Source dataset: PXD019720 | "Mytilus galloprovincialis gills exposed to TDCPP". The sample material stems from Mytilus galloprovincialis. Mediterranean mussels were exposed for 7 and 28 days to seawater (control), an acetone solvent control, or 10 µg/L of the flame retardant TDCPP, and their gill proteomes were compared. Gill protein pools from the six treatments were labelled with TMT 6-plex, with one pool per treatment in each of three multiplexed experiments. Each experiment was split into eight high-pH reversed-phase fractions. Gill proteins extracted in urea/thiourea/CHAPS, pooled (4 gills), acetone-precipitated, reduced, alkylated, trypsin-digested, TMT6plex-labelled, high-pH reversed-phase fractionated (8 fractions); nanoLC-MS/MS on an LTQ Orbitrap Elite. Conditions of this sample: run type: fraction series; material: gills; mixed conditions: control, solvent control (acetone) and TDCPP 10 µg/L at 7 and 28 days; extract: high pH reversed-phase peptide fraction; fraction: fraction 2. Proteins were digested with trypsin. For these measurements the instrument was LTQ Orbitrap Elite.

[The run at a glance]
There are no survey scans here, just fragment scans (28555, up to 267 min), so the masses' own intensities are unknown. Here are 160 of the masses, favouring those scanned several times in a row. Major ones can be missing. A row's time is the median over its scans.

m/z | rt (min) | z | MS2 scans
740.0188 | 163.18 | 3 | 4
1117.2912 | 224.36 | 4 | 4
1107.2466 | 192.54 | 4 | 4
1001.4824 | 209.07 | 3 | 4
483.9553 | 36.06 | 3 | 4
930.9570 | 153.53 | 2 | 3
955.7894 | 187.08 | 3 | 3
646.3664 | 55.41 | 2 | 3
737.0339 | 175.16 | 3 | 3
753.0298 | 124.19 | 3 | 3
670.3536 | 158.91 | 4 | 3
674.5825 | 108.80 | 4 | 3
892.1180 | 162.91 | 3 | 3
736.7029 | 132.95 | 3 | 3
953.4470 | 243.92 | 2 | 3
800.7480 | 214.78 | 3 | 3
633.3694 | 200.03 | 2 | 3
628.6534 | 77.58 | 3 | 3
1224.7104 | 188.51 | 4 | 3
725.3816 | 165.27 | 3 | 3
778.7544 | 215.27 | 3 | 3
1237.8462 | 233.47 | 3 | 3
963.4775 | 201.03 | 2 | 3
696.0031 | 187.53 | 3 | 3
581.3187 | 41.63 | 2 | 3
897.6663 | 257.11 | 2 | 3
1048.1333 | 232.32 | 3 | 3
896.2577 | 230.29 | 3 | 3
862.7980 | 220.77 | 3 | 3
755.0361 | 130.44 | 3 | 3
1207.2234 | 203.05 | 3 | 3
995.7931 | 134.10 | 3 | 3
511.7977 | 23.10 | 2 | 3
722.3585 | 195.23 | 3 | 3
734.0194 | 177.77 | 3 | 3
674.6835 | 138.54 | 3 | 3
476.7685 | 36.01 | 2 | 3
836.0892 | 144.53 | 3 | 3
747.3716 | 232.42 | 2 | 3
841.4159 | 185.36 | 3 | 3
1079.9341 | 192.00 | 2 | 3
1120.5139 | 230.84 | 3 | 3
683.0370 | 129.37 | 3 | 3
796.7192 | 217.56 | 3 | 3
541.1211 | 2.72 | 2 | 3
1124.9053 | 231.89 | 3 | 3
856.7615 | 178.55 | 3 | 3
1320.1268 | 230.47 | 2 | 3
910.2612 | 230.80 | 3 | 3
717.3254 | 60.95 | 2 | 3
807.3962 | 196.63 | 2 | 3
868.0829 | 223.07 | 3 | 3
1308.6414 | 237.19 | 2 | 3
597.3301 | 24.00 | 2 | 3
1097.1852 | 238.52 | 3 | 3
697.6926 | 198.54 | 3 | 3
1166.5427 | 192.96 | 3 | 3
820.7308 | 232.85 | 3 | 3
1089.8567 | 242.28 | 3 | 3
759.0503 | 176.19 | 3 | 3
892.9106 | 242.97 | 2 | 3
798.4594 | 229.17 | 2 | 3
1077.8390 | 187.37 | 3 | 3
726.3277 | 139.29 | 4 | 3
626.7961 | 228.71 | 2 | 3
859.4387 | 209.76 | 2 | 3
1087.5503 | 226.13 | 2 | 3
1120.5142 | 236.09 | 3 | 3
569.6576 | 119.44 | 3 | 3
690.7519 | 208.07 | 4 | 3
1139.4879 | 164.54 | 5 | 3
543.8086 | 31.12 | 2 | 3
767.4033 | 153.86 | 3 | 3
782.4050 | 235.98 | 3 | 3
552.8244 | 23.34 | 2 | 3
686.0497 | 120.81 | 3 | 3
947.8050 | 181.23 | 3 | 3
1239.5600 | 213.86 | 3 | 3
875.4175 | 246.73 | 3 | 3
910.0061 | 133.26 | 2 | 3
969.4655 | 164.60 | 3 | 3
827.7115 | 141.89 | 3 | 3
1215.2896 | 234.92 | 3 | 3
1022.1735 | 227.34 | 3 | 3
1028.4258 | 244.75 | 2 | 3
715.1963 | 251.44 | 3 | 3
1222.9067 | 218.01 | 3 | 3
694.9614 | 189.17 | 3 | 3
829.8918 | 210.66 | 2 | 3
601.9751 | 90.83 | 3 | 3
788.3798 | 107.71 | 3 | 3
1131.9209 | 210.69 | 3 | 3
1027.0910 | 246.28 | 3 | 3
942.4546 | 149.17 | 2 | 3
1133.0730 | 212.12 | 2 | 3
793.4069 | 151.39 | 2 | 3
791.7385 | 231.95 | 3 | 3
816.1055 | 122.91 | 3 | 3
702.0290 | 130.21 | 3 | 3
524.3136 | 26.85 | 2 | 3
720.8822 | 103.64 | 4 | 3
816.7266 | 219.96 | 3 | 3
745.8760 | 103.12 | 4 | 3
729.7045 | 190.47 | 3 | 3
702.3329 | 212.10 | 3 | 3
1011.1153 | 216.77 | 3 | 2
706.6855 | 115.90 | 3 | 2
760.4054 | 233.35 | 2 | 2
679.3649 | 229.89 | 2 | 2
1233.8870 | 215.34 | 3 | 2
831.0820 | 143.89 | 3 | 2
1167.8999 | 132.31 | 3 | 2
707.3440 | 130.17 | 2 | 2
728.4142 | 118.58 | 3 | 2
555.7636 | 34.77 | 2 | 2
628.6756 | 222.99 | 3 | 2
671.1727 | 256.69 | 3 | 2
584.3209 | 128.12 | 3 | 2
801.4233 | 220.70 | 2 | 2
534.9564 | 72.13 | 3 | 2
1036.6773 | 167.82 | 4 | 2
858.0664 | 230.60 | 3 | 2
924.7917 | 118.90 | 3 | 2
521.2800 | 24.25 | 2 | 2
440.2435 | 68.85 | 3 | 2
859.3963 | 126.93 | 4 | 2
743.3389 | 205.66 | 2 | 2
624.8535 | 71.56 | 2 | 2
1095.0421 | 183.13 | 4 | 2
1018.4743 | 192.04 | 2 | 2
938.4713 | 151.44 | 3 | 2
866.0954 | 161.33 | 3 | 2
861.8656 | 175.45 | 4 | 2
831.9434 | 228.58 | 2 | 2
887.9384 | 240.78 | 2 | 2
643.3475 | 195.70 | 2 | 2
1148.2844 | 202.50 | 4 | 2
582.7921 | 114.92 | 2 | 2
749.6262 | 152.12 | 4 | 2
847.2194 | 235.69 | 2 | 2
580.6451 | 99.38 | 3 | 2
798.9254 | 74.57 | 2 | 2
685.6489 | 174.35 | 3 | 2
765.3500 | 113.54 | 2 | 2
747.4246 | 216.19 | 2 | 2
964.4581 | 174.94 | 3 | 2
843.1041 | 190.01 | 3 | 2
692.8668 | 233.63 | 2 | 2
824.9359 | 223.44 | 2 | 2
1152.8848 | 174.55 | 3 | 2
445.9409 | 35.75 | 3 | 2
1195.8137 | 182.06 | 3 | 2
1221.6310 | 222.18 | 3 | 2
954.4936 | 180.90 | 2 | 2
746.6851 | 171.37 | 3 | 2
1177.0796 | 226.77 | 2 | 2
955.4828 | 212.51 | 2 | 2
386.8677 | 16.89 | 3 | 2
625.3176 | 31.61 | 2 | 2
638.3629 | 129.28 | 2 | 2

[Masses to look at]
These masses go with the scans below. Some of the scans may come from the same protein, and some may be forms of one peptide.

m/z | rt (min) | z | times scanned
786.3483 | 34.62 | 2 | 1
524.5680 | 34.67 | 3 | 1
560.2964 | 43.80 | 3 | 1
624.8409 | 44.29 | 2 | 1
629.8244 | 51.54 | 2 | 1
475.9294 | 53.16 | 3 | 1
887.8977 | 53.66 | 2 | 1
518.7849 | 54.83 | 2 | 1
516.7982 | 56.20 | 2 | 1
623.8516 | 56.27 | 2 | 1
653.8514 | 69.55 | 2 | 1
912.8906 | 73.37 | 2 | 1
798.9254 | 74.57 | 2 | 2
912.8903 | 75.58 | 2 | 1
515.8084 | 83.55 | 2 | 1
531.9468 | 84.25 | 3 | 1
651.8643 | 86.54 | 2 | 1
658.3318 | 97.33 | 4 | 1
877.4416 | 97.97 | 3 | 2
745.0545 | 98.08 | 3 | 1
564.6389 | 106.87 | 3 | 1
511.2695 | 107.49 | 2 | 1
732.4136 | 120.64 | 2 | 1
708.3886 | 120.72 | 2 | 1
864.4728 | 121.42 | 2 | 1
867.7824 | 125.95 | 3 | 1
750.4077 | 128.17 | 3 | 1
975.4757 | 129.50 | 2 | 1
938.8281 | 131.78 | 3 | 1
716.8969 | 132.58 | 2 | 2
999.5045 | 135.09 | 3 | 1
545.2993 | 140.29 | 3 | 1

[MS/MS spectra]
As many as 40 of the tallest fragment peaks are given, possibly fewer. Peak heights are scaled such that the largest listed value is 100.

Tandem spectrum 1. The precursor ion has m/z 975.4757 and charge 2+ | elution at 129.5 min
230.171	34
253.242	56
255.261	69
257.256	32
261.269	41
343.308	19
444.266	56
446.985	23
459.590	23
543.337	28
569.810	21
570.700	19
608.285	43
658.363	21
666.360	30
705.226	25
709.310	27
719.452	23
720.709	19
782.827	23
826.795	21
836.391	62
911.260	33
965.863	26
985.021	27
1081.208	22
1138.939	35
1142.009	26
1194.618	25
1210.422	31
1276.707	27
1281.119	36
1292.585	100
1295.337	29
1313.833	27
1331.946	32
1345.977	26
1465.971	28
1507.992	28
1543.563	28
ID: (+229.16)-VDVN(+0.98)GNAVDIDMTNSR
Confidence in the match: uncertain
Source protein: Hemicentin (MGAL_10B052986, A0A8B6GHQ6), if the peptide is right
Peak identities: y12 = 1292.585, y7 = 836.391, b2 = 444.266, y5 = 608.285, cleaved tag = 230.171, b3 = 543.337, b4 = 658.363

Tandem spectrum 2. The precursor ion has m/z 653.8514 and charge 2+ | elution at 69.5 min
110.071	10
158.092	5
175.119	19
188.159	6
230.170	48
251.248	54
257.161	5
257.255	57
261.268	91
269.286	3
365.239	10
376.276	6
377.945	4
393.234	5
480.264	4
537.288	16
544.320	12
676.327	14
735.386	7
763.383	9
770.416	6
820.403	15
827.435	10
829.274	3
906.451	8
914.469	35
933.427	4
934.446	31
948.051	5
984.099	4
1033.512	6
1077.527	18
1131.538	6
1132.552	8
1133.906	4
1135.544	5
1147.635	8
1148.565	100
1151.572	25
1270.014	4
ID: (+229.16)-YSGPEGNVVR
Confidence in the match: secure
Source protein: Serpin B (MGAL_10B046390, A0A8B6EWL8)
Peak identities: cleaved tag = 230.170, y9 = 914.469, b7 = 934.446, y1 = 175.119, b3 = 537.288, b6 = 820.403, y5 = 544.320, y8 = 827.435, a1 = 365.239, b5 = 763.383, a7 = 906.451, a5 = 735.386, b8 = 1033.512, y7 = 770.416, y1-NH3 = 158.092, y2-NH3 = 257.161, b1 = 393.234, b2 = 480.264

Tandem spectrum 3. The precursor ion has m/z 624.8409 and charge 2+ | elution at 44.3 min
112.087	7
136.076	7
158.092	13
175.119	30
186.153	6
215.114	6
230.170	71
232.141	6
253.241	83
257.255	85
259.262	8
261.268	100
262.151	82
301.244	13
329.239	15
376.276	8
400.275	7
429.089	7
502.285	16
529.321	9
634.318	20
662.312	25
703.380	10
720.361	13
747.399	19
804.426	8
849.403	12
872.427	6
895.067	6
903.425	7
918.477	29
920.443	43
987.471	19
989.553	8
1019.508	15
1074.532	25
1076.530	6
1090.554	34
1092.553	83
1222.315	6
ID: (+229.16)-VAQ(+0.98)SSTGGVGR
Confidence in the match: secure
Source protein: Tubulin polymerization-promoting protein family member 3 (MGAL_10B070910, A0A8B6EIH5)
Peak identities: cleaved tag = 230.170, y10 = 920.443, y1 = 175.119, b8 = 918.477, b1 = 329.239, y1-NH3 = 158.092, y8 = 720.361, a1 = 301.244, y9 = 849.403, b5 = 703.380, b3 = 529.321, b6 = 804.426, b2 = 400.275, y10-NH3 = 903.425, immonium R-NH3 = 112.087, y2 = 232.141, y2-NH3 = 215.114

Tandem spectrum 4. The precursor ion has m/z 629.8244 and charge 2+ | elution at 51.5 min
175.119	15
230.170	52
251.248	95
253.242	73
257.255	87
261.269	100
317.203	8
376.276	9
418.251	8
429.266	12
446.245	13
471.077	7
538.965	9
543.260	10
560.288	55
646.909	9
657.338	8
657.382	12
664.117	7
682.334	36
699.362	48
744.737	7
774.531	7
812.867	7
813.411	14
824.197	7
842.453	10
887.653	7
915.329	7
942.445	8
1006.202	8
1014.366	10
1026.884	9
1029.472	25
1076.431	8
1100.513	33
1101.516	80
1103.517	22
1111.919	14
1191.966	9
ID: (+229.16)-SENPPLC(+57.02)GR
Confidence in the match: secure
Source protein: Splicing factor 3B subunit 3 (MGAL_10B030098, A0A8B6HHU2)
Peak identities: b3 = 560.288, cleaved tag = 230.170, y6 = 699.362, y6-NH3 = 682.334, y1 = 175.119, y7 = 813.411, b2 = 446.245, b3-NH3 = 543.260, b4 = 657.338, y8 = 942.445, b1 = 317.203, a2 = 418.251

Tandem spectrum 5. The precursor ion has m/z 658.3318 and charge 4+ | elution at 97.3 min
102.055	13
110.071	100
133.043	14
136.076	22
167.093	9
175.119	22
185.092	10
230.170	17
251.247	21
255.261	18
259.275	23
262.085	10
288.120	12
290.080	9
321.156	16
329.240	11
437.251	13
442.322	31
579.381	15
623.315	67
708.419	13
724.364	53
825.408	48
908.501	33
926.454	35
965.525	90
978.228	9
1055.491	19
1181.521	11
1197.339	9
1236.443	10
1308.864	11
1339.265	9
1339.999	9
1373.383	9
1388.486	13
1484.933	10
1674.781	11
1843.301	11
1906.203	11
ID: (+229.16)-VLHEAEGHIVTC(+57.02)ETTTGEVYR
Confidence in the match: secure
Source protein: Small nuclear ribonucleoprotein Sm D3 (MGAL_10B063693, A0A8B6HEZ7)
Peak identities: immonium H = 110.071, b7 = 965.525, y5 = 623.315, y6 = 724.364, y7 = 825.408, y8 = 926.454, b6 = 908.501, b2 = 442.322, immonium Y = 136.076, y1 = 175.119, y9 = 1055.491, cleaved tag = 230.170, y2-NH3 = 321.156, b3 = 579.381, immonium C(cam) = 133.043, y3 = 437.251, immonium E = 102.055, b4 = 708.419, TGE internal = 288.120, b1 = 329.240, TC(+57.02) internal = 262.085, C(+57.02)E internal = 290.080

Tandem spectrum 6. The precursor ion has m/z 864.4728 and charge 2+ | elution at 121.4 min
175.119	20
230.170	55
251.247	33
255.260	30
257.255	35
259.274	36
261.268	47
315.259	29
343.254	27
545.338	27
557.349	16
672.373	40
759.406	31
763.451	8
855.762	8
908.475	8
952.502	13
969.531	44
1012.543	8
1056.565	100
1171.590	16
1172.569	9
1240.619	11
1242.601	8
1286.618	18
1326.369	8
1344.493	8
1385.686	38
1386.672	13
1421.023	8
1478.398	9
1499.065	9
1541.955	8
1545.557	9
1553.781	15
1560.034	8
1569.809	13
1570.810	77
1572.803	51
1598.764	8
ID: (+229.16)-IVDDSPPTEGVTLR
Confidence in the match: secure
Source protein: Beta-chimaerin (MGAL_10B043909, A0A8B6GY58)
Peak identities: y10 = 1056.565, cleaved tag = 230.170, y9 = 969.531, b4 = 672.373, y13 = 1385.686, b5 = 759.406, a1 = 315.259, b1 = 343.254, y5 = 545.338, y1 = 175.119, y12 = 1286.618, y11 = 1171.590, b3 = 557.349, y9-NH3 = 952.502, b10 = 1240.619

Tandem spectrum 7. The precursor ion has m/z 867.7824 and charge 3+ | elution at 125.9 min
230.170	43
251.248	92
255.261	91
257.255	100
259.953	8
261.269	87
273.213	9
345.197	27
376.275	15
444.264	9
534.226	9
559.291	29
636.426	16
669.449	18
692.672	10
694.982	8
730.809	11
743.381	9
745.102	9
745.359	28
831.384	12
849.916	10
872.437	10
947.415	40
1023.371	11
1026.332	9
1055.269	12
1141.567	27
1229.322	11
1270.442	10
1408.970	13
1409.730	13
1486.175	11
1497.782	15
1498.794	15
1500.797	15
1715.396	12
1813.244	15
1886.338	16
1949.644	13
ID: (+229.16)-DVDADSN(+0.98)GK(+229.16)VSC(+57.02)EEFLK(+229.16)
Confidence in the match: favoured
Source protein: Sulfhydryl light chain (MGAL_10B069198, A0A8B6CHC6), if the peptide is right
Peak identities: cleaved tag = 230.170, b7 = 947.415, b3 = 559.291, b5 = 745.359, b1 = 345.197, y7 = 1141.567, y3 = 636.426, y1 = 376.275, b2 = 444.264

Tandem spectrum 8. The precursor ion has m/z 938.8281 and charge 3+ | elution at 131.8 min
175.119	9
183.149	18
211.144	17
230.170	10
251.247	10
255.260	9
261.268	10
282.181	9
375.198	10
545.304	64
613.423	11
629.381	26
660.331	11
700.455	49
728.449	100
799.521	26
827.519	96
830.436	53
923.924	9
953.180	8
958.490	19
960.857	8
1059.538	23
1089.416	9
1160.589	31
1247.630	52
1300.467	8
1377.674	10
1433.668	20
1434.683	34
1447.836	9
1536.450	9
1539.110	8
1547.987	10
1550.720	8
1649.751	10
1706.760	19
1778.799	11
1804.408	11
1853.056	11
ID: VDK(+229.16)GVVPLAGTDGESTTQGLDGLAER
Confidence in the match: secure
Source protein: fructose-bisphosphate aldolase (G5D8W3)
Peak identities: b5 = 728.449, b6 = 827.519, y5 = 545.304, y8 = 830.436, y12 = 1247.630, a5 = 700.455, y11 = 1160.589, b4 = 629.381, a6 = 799.521, y10 = 1059.538, y9 = 958.490, PL-CO internal = 183.149, PL internal = 211.144, K(+229.16)GVV internal = 613.423, y6 = 660.331, y3 = 375.198, cleaved tag = 230.170, y16 = 1649.751, y1 = 175.119, PLA internal = 282.181

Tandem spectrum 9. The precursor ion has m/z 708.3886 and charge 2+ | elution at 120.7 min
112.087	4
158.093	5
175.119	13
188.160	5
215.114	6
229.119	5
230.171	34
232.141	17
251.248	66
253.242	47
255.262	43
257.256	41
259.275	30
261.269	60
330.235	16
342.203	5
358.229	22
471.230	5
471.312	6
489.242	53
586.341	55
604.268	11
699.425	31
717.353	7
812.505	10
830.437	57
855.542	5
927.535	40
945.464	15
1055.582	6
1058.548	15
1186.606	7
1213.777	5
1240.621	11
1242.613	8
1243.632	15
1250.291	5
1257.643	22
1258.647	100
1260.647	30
ID: (+229.16)-QLDLLDQEGR
Confidence in the match: secure
Source protein: FHA domain-containing protein (MGAL_10B009428, A0A8B6FS94)
Peak identities: y7 = 830.437, b3 = 586.341, y4 = 489.242, b6 = 927.535, cleaved tag = 230.171, b4 = 699.425, b1 = 358.229, y2 = 232.141, a1 = 330.235, y8 = 945.464, y9 = 1058.548, y1 = 175.119, y5 = 604.268, b5 = 812.505, y6 = 717.353, b2 = 471.312, y2-NH3 = 215.114, y4-H2O = 471.230, y1-NH3 = 158.093, LD internal = 229.119, LDL internal = 342.203, immonium R-NH3 = 112.087

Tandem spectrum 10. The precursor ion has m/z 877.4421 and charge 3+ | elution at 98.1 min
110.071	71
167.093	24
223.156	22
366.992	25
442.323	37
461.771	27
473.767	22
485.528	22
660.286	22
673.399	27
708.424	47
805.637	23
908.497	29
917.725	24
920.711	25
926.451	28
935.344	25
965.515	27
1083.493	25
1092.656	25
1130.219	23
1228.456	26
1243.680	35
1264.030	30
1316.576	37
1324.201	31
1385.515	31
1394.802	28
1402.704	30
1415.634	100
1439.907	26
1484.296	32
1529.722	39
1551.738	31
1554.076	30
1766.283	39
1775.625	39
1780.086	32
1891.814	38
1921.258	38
The same neutral mass as scan 5, in a different charge state. The peaks in common include scan 5's b2, b4, b6, b7 and y8.
ID: (+229.16)-VLHEAEGHIVTC(+57.02)ETTTGEVYR
Confidence in the match: probable
Source protein: Small nuclear ribonucleoprotein Sm D3 (MGAL_10B063693, A0A8B6HEZ7)
Peak identities: y12 = 1415.634, immonium H = 110.071, b4 = 708.424, y11 = 1316.576, b2 = 442.323, b6 = 908.497, y8 = 926.451, b7 = 965.515

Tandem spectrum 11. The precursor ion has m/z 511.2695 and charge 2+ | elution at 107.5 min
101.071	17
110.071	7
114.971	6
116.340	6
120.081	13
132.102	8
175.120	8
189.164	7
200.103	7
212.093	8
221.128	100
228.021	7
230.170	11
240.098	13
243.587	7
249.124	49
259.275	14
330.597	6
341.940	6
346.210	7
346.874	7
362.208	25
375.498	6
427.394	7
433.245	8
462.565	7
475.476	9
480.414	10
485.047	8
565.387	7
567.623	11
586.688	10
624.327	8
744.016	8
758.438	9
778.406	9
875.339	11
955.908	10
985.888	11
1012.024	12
ID: TFLAQQSNI
Confidence in the match: probable
Source protein: Transcription and mRNA export factor ENY2 (MGAL_10B004158, A0A8B6C6N7)
Peak identities: a2 = 221.128, b2 = 249.124, b3 = 362.208, immonium Q = 101.071, immonium F = 120.081, b4 = 433.245, y1 = 132.102, AQ internal = 200.103

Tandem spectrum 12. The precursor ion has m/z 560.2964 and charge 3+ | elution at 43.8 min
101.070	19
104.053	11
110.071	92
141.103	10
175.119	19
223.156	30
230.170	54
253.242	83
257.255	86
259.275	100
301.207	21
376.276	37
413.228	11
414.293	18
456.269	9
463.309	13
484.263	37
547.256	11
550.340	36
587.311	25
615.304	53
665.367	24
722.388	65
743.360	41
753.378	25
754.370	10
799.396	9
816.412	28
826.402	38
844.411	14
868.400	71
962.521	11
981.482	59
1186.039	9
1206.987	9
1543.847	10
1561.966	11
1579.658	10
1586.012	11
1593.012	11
ID: RQQAMQTLGDSSK(+229.16)
Confidence in the match: secure
Source protein: Uncharacterized protein (MGAL_10B036217, A0A8B6EYQ6)
Peak identities: y5 = 722.388, cleaved tag = 230.170, b5 = 615.304, b6 = 743.360, b7-H2O = 826.402, b4 = 484.263, y1 = 376.276, y3 = 550.340, y2-H2O++ = 223.156, a7 = 816.412, a5 = 587.311, y12-NH3++ = 753.378, y4 = 665.367, immonium Q = 101.070, b7 = 844.411, y2 = 463.309, b3 = 413.228, immonium M = 104.053, a4 = 456.269

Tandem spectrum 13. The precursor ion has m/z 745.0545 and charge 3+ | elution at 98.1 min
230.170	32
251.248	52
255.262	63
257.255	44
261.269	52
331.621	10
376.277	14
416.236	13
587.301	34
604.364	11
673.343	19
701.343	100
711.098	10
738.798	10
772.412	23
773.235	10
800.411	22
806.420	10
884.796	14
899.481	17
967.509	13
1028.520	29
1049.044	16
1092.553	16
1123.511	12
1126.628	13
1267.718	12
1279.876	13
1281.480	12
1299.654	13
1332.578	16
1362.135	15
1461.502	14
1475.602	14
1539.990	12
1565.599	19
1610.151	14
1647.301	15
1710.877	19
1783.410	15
ID: (+229.16)-AN(+0.98)GNNVVEIGDTTNNNK(+229.16)
Confidence in the match: probable
Source protein: Hemicentin (MGAL_10B052986, A0A8B6GHQ6)
Peak identities: b5 = 701.343, b4 = 587.301, cleaved tag = 230.170, b8 = 1028.520, a6 = 772.412, b6 = 800.411, b7 = 899.481, y8 = 1092.553, y1 = 376.277, b2 = 416.236, y3 = 604.364

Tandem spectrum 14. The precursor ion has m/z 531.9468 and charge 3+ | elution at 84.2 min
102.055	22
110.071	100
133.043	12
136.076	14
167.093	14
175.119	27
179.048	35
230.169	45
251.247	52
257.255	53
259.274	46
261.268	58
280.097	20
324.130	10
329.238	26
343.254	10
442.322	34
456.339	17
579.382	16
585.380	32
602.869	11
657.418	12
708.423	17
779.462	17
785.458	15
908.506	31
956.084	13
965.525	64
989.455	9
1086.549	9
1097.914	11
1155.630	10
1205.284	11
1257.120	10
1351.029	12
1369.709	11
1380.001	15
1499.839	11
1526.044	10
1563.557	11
Compared with scan 5, this peptide measures about 1036.48 Da lighter. Shared peaks include that scan's b1, b2, b3, b4, b6 and b7.
ID: (+229.16)-VLHEAEGHIVTC(+57.02)
Confidence in the match: secure
Source protein: Small nuclear ribonucleoprotein Sm D3 (MGAL_10B063693, A0A8B6HEZ7)
Peak identities: immonium H = 110.071, b7 = 965.525, cleaved tag = 230.169, y1 = 179.048, b2 = 442.322, b6 = 908.506, b1 = 329.238, immonium E = 102.055, y2 = 280.097, b5 = 779.462, b4 = 708.423, b3 = 579.382, immonium C(cam) = 133.043, EGH internal = 324.130

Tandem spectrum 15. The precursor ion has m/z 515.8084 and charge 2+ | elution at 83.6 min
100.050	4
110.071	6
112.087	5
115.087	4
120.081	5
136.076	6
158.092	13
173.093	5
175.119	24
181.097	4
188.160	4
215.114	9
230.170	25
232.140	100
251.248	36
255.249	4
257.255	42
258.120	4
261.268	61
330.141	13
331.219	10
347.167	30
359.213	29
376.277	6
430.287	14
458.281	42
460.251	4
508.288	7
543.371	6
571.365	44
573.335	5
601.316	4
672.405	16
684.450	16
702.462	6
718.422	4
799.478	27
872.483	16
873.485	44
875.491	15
ID: (+229.16)-EVILN(+0.98)GR
Confidence in the match: secure
Source protein: Hemicentin (MGAL_10B049538, A0A8B6E448)
Peak identities: y2 = 232.140, b3 = 571.365, b2 = 458.281, y3 = 347.167, b1 = 359.213, b5 = 799.478, cleaved tag = 230.170, y1 = 175.119, y6 = 672.405, b4 = 684.450, a2 = 430.287, y3-NH3 = 330.141, y1-NH3 = 158.092, a1 = 331.219, y2-NH3 = 215.114, a3 = 543.371, y5 = 573.335, immonium R-NH3 = 112.087, y4 = 460.251

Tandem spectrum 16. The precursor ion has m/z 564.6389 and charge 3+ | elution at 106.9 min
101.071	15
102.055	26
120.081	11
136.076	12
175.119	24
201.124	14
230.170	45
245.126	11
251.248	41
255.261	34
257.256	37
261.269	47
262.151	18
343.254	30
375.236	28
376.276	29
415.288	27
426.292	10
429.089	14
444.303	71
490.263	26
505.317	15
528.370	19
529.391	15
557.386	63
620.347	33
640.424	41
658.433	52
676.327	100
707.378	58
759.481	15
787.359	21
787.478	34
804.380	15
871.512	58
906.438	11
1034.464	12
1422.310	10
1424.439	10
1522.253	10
ID: (+229.16)-LTITETQGEDISR
Confidence in the match: secure
Source protein: Dynein intermediate chain 1, axonemal (MGAL_10B006669, A0A8B6GJK9)
Peak identities: y6 = 676.327, b2 = 444.303, b3 = 557.386, b4 = 658.433, cleaved tag = 230.170, b4-H2O = 640.424, b5 = 787.478, b1 = 343.254, y3 = 375.236, y4 = 490.263, immonium E = 102.055, y1 = 175.119, y7-NH3 = 787.359, y2 = 262.151, immonium Q = 101.071, a5 = 759.481, a3 = 529.391, y7 = 804.380, IS internal = 201.124, y2-NH3 = 245.126, b2-H2O = 426.292

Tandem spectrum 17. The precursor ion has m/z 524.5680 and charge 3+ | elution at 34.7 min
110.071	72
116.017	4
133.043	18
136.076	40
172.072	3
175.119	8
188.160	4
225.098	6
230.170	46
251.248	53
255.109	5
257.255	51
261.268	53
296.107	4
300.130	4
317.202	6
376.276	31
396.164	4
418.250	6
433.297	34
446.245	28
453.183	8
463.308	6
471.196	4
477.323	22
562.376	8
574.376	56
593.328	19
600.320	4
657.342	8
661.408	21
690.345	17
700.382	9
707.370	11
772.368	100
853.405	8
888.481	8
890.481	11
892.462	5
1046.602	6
ID: AGGGGGGGAC(+57.02)YNC(+57.02)GK(+229.16)
Confidence in the match: probable
Source protein: a variant or close relative of Cellular nucleic acid-binding protein (MGAL_10B003447, A0A8B6EM47)
Peak identities: cleaved tag = 230.170, immonium Y = 136.076, y2 = 433.297, y1 = 376.276, y3 = 593.328, immonium C(cam) = 133.043, y4-NH3 = 690.345, y4 = 707.370, y5-NH3 = 853.405, b8-H2O = 453.183, b4-H2O = 225.098, b7-H2O = 396.164, b8 = 471.196, b5 = 300.130, GGG internal = 172.072

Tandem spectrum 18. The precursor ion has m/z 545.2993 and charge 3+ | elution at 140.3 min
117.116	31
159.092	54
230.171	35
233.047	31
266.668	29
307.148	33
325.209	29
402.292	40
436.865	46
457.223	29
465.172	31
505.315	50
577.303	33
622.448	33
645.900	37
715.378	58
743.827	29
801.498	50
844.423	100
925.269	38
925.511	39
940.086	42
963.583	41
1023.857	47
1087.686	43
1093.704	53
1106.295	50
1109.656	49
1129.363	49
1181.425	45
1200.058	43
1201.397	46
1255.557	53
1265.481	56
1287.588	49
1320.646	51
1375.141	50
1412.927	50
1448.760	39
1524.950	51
ID: (+229.16)-DQLEEVWEK(+229.16)
Confidence in the match: probable
Source protein: EF-hand domain-containing protein (MGAL_10B091228, A0A8B6GRW9)
Peak identities: b5 = 844.423, b4 = 715.378, immonium W = 159.092, y2 = 505.315, cleaved tag = 230.171

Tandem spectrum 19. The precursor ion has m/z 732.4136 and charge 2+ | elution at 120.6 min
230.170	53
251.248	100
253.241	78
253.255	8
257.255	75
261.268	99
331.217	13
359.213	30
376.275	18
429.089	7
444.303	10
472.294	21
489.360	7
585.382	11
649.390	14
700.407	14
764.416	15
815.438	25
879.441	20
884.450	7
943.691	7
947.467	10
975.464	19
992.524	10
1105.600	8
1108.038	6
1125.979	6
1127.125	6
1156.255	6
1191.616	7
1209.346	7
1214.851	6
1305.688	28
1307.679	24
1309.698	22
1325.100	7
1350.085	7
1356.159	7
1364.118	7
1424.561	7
ID: (+229.16)-EILDDC(+57.02)IK(+229.16)
Confidence in the match: secure
Source protein: Programmed cell death 6-interacting protein (MGAL_10B068196, A0A8B6D9E3)
Peak identities: cleaved tag = 230.170, b1 = 359.213, b5 = 815.438, b2 = 472.294, y5 = 879.441, b6 = 975.464, y1 = 376.275, y4 = 764.416, b4 = 700.407, y3 = 649.390, a1 = 331.217, b3 = 585.382, y6 = 992.524, a6 = 947.467, a2 = 444.303, y7 = 1105.600, y2 = 489.360

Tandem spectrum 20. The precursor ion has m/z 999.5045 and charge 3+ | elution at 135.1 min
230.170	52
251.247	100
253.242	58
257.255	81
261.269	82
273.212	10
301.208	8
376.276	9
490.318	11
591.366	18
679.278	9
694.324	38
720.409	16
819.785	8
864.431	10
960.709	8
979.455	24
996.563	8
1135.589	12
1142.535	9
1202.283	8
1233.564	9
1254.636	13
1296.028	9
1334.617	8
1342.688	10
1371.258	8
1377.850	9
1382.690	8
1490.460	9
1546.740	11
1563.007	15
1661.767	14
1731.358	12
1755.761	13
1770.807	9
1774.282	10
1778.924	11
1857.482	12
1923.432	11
ID: (+229.16)-AYDDVADK(+229.16)NYEEELYETNK(+229.16)
Confidence in the match: secure
Source protein: MAGUK p55 subfamily member 6 (MGAL_10B005294, A0A8B6DCW7)
Peak identities: cleaved tag = 230.170, b4 = 694.324, b7 = 979.455, y3 = 591.366, y4 = 720.409, y8 = 1254.636, y10 = 1546.740, y2 = 490.318, b6 = 864.431, a1 = 273.212, y1 = 376.276, y6 = 996.563, b1 = 301.208

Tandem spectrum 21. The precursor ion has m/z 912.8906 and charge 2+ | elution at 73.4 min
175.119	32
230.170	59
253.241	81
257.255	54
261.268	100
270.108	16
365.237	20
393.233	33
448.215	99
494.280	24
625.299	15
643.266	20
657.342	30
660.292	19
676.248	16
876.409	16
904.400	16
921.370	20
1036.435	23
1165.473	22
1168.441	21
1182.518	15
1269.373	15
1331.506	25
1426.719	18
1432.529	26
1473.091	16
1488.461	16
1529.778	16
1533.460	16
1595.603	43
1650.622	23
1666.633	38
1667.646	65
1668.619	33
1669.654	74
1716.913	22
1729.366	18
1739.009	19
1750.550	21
ID: (+229.16)-YTYSC(+57.02)C(+57.02)TPN(+0.98)GSER
Confidence in the match: secure
Source protein: Uncharacterized protein (MGAL_10B030133, A0A8B6GHG6)
Peak identities: y4 = 448.215, cleaved tag = 230.170, b1 = 393.233, y1 = 175.119, b3 = 657.342, y12 = 1432.529, y11 = 1331.506, b2 = 494.280, b7 = 1165.473, y10 = 1168.441, a1 = 365.237, y6-NH3 = 643.266, y8 = 921.370, y6 = 660.292, a5 = 876.409, PN(+0.98)G internal = 270.108, b5 = 904.400

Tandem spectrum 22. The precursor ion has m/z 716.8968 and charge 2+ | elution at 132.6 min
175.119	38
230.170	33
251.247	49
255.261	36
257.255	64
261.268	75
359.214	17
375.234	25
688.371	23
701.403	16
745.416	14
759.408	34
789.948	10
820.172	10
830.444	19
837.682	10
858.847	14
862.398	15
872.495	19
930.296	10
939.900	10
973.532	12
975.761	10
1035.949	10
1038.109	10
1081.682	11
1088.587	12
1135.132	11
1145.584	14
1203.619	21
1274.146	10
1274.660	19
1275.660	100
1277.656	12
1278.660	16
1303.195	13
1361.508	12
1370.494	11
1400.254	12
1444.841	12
ID: (+229.16)-ETIDAIVEASR
Confidence in the match: probable
Source protein: Copine C-terminal domain-containing protein (MGAL_10B024749, A0A8B6BPR3)
Peak identities: y1 = 175.119, b5 = 759.408, cleaved tag = 230.170, b4 = 688.371, b6 = 872.495, b1 = 359.214, y7 = 745.416, y9 = 973.532

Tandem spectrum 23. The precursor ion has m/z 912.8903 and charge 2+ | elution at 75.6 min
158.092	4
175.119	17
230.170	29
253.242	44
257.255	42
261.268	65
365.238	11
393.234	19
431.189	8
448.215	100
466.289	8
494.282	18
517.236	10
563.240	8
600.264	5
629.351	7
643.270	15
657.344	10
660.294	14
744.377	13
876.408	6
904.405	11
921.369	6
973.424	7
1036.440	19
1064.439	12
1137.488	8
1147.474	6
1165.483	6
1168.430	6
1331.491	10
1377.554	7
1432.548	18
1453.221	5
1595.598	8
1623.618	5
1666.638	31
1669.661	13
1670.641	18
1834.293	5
The same precursor as scan 21, but 2 min later. Shared peaks include that scan's b7, y1, y4, y6, y8, y10, y11 and y12.
ID: (+229.16)-YTYSC(+57.02)C(+57.02)TPN(+0.98)GSER
Confidence in the match: secure
Source protein: Uncharacterized protein (MGAL_10B030133, A0A8B6GHG6)
Peak identities: y4 = 448.215, cleaved tag = 230.170, b1 = 393.234, a6 = 1036.440, y12 = 1432.548, b2 = 494.282, y1 = 175.119, y6-NH3 = 643.270, y6 = 660.294, b4 = 744.377, b6 = 1064.439, a1 = 365.238, b5 = 904.405, y11 = 1331.491, b3 = 657.344, y4-NH3 = 431.189, a7 = 1137.488, y5 = 563.240, a2 = 466.289, b9 = 1377.554, a3 = 629.351, a5 = 876.408, y10 = 1168.430, b7 = 1165.483, y8 = 921.369, b7-H2O = 1147.474, y1-NH3 = 158.092

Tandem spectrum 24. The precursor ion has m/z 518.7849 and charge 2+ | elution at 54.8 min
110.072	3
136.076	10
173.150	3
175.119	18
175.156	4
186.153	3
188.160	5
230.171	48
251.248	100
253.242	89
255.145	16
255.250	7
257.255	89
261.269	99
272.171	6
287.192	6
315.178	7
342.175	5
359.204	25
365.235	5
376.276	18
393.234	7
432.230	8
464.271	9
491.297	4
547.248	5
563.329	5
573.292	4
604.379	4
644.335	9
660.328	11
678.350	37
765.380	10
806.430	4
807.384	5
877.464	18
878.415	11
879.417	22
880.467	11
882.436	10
ID: (+229.16)-YAVDSPR
Confidence in the match: secure
Source protein: Uncharacterized protein (MGAL_10B078182, A0A8B6EXX3)
Peak identities: cleaved tag = 230.171, y3 = 359.204, y1 = 175.119, y2-NH3 = 255.145, immonium Y = 136.076, y6 = 644.335, b2 = 464.271, b1 = 393.234, y2 = 272.171, y3-NH3 = 342.175, a1 = 365.235

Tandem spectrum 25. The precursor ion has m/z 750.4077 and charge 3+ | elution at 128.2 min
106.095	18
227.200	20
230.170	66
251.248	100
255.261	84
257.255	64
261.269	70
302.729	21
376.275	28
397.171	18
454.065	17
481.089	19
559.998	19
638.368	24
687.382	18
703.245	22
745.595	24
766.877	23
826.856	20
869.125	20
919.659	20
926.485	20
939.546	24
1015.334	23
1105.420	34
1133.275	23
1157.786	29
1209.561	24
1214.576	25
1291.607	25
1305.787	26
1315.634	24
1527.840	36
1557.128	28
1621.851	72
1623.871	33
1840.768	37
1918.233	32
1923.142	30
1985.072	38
ID: no confident match

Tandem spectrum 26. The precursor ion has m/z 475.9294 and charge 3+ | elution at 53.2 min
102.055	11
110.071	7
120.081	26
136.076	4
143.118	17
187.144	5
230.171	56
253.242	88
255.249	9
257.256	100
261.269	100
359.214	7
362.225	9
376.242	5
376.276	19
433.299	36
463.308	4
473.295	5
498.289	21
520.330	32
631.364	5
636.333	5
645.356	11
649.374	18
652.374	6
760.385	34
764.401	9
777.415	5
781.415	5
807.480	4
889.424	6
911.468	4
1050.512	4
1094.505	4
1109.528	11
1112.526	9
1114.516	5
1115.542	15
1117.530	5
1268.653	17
ID: (+229.16)-ERFDESGK(+229.16)
Confidence in the match: secure
Source protein: Tubulin polymerization-promoting protein family member 3 (MGAL_10B070910, A0A8B6EIH5)
Peak identities: cleaved tag = 230.171, y2 = 433.299, b4-NH3 = 760.385, y3 = 520.330, immonium F = 120.081, b2-NH3 = 498.289, y1 = 376.276, y4 = 649.374, immonium E = 102.055, b3-NH3 = 645.356, y5 = 764.401, b1 = 359.214, b5-NH3 = 889.424, b4 = 777.415, y4-H2O = 631.364, y6 = 911.468, b7 = 1050.512

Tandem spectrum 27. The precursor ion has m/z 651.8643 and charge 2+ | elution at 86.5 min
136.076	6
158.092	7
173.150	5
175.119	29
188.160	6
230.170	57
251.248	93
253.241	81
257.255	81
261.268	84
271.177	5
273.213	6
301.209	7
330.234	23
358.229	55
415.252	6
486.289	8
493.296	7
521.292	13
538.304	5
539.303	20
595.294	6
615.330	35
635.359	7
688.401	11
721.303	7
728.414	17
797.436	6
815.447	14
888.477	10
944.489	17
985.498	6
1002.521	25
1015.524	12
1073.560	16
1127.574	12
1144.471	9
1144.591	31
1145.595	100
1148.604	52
ID: (+229.16)-ANAELSEAIR
Confidence in the match: secure
Source protein: Uncharacterized protein (MGAL_10B065981, A0A8B6DLC8)
Peak identities: cleaved tag = 230.170, b4 = 615.330, y1 = 175.119, y9 = 1002.521, b7 = 944.489, b5 = 728.414, b6 = 815.447, b8 = 1015.524, y6 = 688.401, y8 = 888.477, b3 = 486.289, y1-NH3 = 158.092, b1 = 301.209, b6-H2O = 797.436, y9-NH3 = 985.498, a1 = 273.213, b2 = 415.252, y2-NH3 = 271.177

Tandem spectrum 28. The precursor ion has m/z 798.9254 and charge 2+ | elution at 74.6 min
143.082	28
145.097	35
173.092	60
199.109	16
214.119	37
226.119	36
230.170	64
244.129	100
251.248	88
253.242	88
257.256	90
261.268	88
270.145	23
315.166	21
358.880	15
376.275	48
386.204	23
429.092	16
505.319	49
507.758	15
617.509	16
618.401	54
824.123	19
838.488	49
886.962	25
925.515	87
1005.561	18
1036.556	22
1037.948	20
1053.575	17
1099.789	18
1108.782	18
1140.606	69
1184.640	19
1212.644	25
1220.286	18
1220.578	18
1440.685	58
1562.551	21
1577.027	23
ID: TAAAAASQSGYLEK(+229.16)
Confidence in the match: secure
Source protein: Sulfide:quinone oxidoreductase, mitochondrial (MGAL_10B058865, A0A8B6HA03)
Peak identities: b3 = 244.129, y6 = 925.515, y8 = 1140.606, cleaved tag = 230.170, b2 = 173.092, y3 = 618.401, y2 = 505.319, y5 = 838.488, y1 = 376.275, AAA internal = 214.119, b3-H2O = 226.119, a2 = 145.097, AA internal = 143.082, b5 = 386.204, y7-NH3 = 1036.556, b4 = 315.166, y7 = 1053.575

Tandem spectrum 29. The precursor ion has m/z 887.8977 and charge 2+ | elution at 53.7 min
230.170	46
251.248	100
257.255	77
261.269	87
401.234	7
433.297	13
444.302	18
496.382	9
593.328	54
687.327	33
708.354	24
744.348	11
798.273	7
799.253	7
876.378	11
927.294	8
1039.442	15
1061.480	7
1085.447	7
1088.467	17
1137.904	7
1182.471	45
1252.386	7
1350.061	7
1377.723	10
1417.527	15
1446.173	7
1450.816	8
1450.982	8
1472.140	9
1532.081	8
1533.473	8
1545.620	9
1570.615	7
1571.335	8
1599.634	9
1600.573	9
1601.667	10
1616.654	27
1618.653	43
ID: (+229.16)-GGGGGGDGC(+57.02)YN(+0.98)C(+57.02)GK(+229.16)
Confidence in the match: probable
Source protein: Cellular nucleic acid-binding protein (MGAL_10B003447, A0A8B6EM47)
Peak identities: y3 = 593.328, cleaved tag = 230.170, b11 = 1182.471, b7 = 687.327, y4 = 708.354, y7 = 1088.467, y2 = 433.297, b8 = 744.348, b3 = 401.234

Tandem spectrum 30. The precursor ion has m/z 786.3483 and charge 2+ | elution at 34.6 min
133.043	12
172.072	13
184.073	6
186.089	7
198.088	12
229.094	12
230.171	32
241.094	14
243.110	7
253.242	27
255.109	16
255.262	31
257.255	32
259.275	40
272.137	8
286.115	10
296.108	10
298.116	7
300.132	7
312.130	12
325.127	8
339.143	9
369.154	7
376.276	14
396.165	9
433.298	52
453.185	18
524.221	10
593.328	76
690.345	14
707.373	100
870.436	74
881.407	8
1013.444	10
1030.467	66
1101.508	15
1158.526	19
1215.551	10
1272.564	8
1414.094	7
The same neutral mass as scan 17, in a different charge state and at about the same time. The peaks in common include that scan's b5, y1, y2, y3 and y4.
ID: AGGGGGGGAC(+57.02)YNC(+57.02)GK(+229.16)
Confidence in the match: secure
Source protein: a variant or close relative of Cellular nucleic acid-binding protein (MGAL_10B003447, A0A8B6EM47)
Peak identities: y4 = 707.373, y3 = 593.328, y5 = 870.436, y6 = 1030.467, y2 = 433.298, cleaved tag = 230.171, y8 = 1158.526, b8-H2O = 453.185, y7 = 1101.508, y1 = 376.276, y4-NH3 = 690.345, GGG internal = 172.072, immonium C(cam) = 133.043, GGGG internal = 229.094, y6-NH3 = 1013.444, b9-H2O = 524.221, y9 = 1215.551, b6-H2O = 339.143, b7-H2O = 396.165, y10 = 1272.564, a5 = 272.137, b3 = 186.089, b4 = 243.110, b5 = 300.132

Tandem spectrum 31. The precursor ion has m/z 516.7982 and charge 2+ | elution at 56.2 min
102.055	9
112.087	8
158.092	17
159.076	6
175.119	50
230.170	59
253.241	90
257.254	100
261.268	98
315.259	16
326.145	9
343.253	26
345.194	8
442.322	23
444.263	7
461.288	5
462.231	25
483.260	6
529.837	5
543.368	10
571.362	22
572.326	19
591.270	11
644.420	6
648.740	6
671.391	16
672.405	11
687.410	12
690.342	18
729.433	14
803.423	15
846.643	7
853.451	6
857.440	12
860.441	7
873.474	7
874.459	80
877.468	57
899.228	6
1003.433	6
ID: (+229.16)-LVETGER
Confidence in the match: secure
Source protein: Transcription and mRNA export factor ENY2 (MGAL_10B004158, A0A8B6C6N7)
Peak identities: cleaved tag = 230.170, y1 = 175.119, b1 = 343.253, y4 = 462.231, b2 = 442.322, b3 = 571.362, y6 = 690.342, y1-NH3 = 158.092, a1 = 315.259, b5 = 729.433, b4 = 672.405, y5 = 591.270, a3 = 543.368, immonium E = 102.055, immonium R-NH3 = 112.087, a4 = 644.420

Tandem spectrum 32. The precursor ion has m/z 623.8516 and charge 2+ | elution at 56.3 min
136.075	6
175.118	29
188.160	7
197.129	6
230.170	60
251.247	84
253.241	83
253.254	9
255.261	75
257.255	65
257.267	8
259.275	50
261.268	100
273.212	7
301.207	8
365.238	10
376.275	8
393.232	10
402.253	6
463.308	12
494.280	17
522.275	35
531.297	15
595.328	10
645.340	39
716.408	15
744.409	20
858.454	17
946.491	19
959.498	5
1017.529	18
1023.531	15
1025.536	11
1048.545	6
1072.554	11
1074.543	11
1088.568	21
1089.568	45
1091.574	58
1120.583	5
ID: (+229.16)-ATENVNTLR
Confidence in the match: secure
Source protein: Cilia- and flagella-associated protein 157 (MGAL_10B019205, A0A8B6DUC5)
Peak identities: cleaved tag = 230.170, b4 = 645.340, y1 = 175.118, b5 = 744.409, y8 = 946.491, b6 = 858.454, b3 = 531.297, y6 = 716.408, b1 = 301.207, a1 = 273.212, b2 = 402.253, b7 = 959.498

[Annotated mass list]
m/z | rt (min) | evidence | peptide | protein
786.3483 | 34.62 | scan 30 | AGGGGGGGAC(+57.02)YNC(+57.02)GK(+229.16) | a variant or close relative of Cellular nucleic acid-binding protein (A0A8B6EM47)
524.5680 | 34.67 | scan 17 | AGGGGGGGAC(+57.02)YNC(+57.02)GK(+229.16) | a variant or close relative of Cellular nucleic acid-binding protein (A0A8B6EM47)
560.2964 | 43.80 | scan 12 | RQQAMQTLGDSSK(+229.16) | Uncharacterized protein (A0A8B6EYQ6)
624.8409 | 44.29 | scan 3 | (+229.16)-VAQ(+0.98)SSTGGVGR | Tubulin polymerization-promoting protein family member 3 (A0A8B6EIH5)
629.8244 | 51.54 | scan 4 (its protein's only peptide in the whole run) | (+229.16)-SENPPLC(+57.02)GR | Splicing factor 3B subunit 3 (A0A8B6HHU2) (rests on one peptide)
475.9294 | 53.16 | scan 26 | (+229.16)-ERFDESGK(+229.16) | Tubulin polymerization-promoting protein family member 3 (A0A8B6EIH5)
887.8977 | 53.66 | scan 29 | (+229.16)-GGGGGGDGC(+57.02)YN(+0.98)C(+57.02)GK(+229.16) | Cellular nucleic acid-binding protein (A0A8B6EM47)
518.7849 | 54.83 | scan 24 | (+229.16)-YAVDSPR | Uncharacterized protein (A0A8B6EXX3)
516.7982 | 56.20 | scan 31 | (+229.16)-LVETGER | Transcription and mRNA export factor ENY2 (A0A8B6C6N7)
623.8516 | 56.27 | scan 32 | (+229.16)-ATENVNTLR | Cilia- and flagella-associated protein 157 (A0A8B6DUC5)
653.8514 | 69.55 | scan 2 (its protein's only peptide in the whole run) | (+229.16)-YSGPEGNVVR | Serpin B (A0A8B6EWL8) (rests on one peptide)
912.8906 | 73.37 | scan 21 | (+229.16)-YTYSC(+57.02)C(+57.02)TPN(+0.98)GSER | Uncharacterized protein (A0A8B6GHG6)
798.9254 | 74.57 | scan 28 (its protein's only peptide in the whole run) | TAAAAASQSGYLEK(+229.16) | Sulfide:quinone oxidoreductase, mitochondrial (A0A8B6HA03) (rests on one peptide)
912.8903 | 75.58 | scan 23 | (+229.16)-YTYSC(+57.02)C(+57.02)TPN(+0.98)GSER | Uncharacterized protein (A0A8B6GHG6)
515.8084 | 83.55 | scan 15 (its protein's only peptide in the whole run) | (+229.16)-EVILN(+0.98)GR | Hemicentin (A0A8B6E448) (rests on one peptide)
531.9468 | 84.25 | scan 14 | (+229.16)-VLHEAEGHIVTC(+57.02) | Small nuclear ribonucleoprotein Sm D3 (A0A8B6HEZ7)
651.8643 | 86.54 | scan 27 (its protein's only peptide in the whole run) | (+229.16)-ANAELSEAIR | Uncharacterized protein (A0A8B6DLC8) (rests on one peptide)
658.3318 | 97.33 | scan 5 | (+229.16)-VLHEAEGHIVTC(+57.02)ETTTGEVYR | Small nuclear ribonucleoprotein Sm D3 (A0A8B6HEZ7)
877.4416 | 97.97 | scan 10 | (+229.16)-VLHEAEGHIVTC(+57.02)ETTTGEVYR | Small nuclear ribonucleoprotein Sm D3 (A0A8B6HEZ7)
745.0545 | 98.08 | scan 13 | (+229.16)-AN(+0.98)GNNVVEIGDTTNNNK(+229.16) | Hemicentin (A0A8B6GHQ6)
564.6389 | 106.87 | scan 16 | (+229.16)-LTITETQGEDISR | Dynein intermediate chain 1, axonemal (A0A8B6GJK9)
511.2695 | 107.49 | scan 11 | TFLAQQSNI | Transcription and mRNA export factor ENY2 (A0A8B6C6N7)
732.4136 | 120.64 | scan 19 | (+229.16)-EILDDC(+57.02)IK(+229.16) | Programmed cell death 6-interacting protein (A0A8B6D9E3)
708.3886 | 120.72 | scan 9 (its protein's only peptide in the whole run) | (+229.16)-QLDLLDQEGR | FHA domain-containing protein (A0A8B6FS94) (rests on one peptide)
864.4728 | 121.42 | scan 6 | (+229.16)-IVDDSPPTEGVTLR | Beta-chimaerin (A0A8B6GY58)
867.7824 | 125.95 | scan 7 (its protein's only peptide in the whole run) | (+229.16)-DVDADSN(+0.98)GK(+229.16)VSC(+57.02)EEFLK(+229.16) (uncertain) | Sulfhydryl light chain (A0A8B6CHC6), if the peptide is right (rests on one peptide)
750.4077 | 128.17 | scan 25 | no label | -
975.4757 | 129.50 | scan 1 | (+229.16)-VDVN(+0.98)GNAVDIDMTNSR (uncertain) | Hemicentin (A0A8B6GHQ6), if the peptide is right
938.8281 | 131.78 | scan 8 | VDK(+229.16)GVVPLAGTDGESTTQGLDGLAER | fructose-bisphosphate aldolase (G5D8W3)
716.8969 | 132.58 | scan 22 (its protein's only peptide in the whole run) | (+229.16)-ETIDAIVEASR | Copine C-terminal domain-containing protein (A0A8B6BPR3) (rests on one peptide)
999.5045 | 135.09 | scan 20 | (+229.16)-AYDDVADK(+229.16)NYEEELYETNK(+229.16) | MAGUK p55 subfamily member 6 (A0A8B6DCW7)
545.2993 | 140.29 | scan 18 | (+229.16)-DQLEEVWEK(+229.16) | EF-hand domain-containing protein (A0A8B6GRW9)

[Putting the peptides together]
- Scans 3 and 26: 2 peptides of Tubulin polymerization-promoting protein family member 3 (MGAL_10B070910, A0A8B6EIH5). These scans cover residues 120-130 and 143-150 of its 179 residues.
- Scans 5, 10 and 14: 2 peptides of Small nuclear ribonucleoprotein Sm D3 (MGAL_10B063693, A0A8B6HEZ7). These scans cover residues 9-29 of its 131 residues.
- Scans 11 and 31: 2 peptides of Transcription and mRNA export factor ENY2 (MGAL_10B004158, A0A8B6C6N7). These scans cover residues 23-29 and 96-104 of its 104 residues.
- Scans 17, 29 and 30: 2 peptides of Cellular nucleic acid-binding protein (MGAL_10B003447, A0A8B6EM47) or of its close relatives.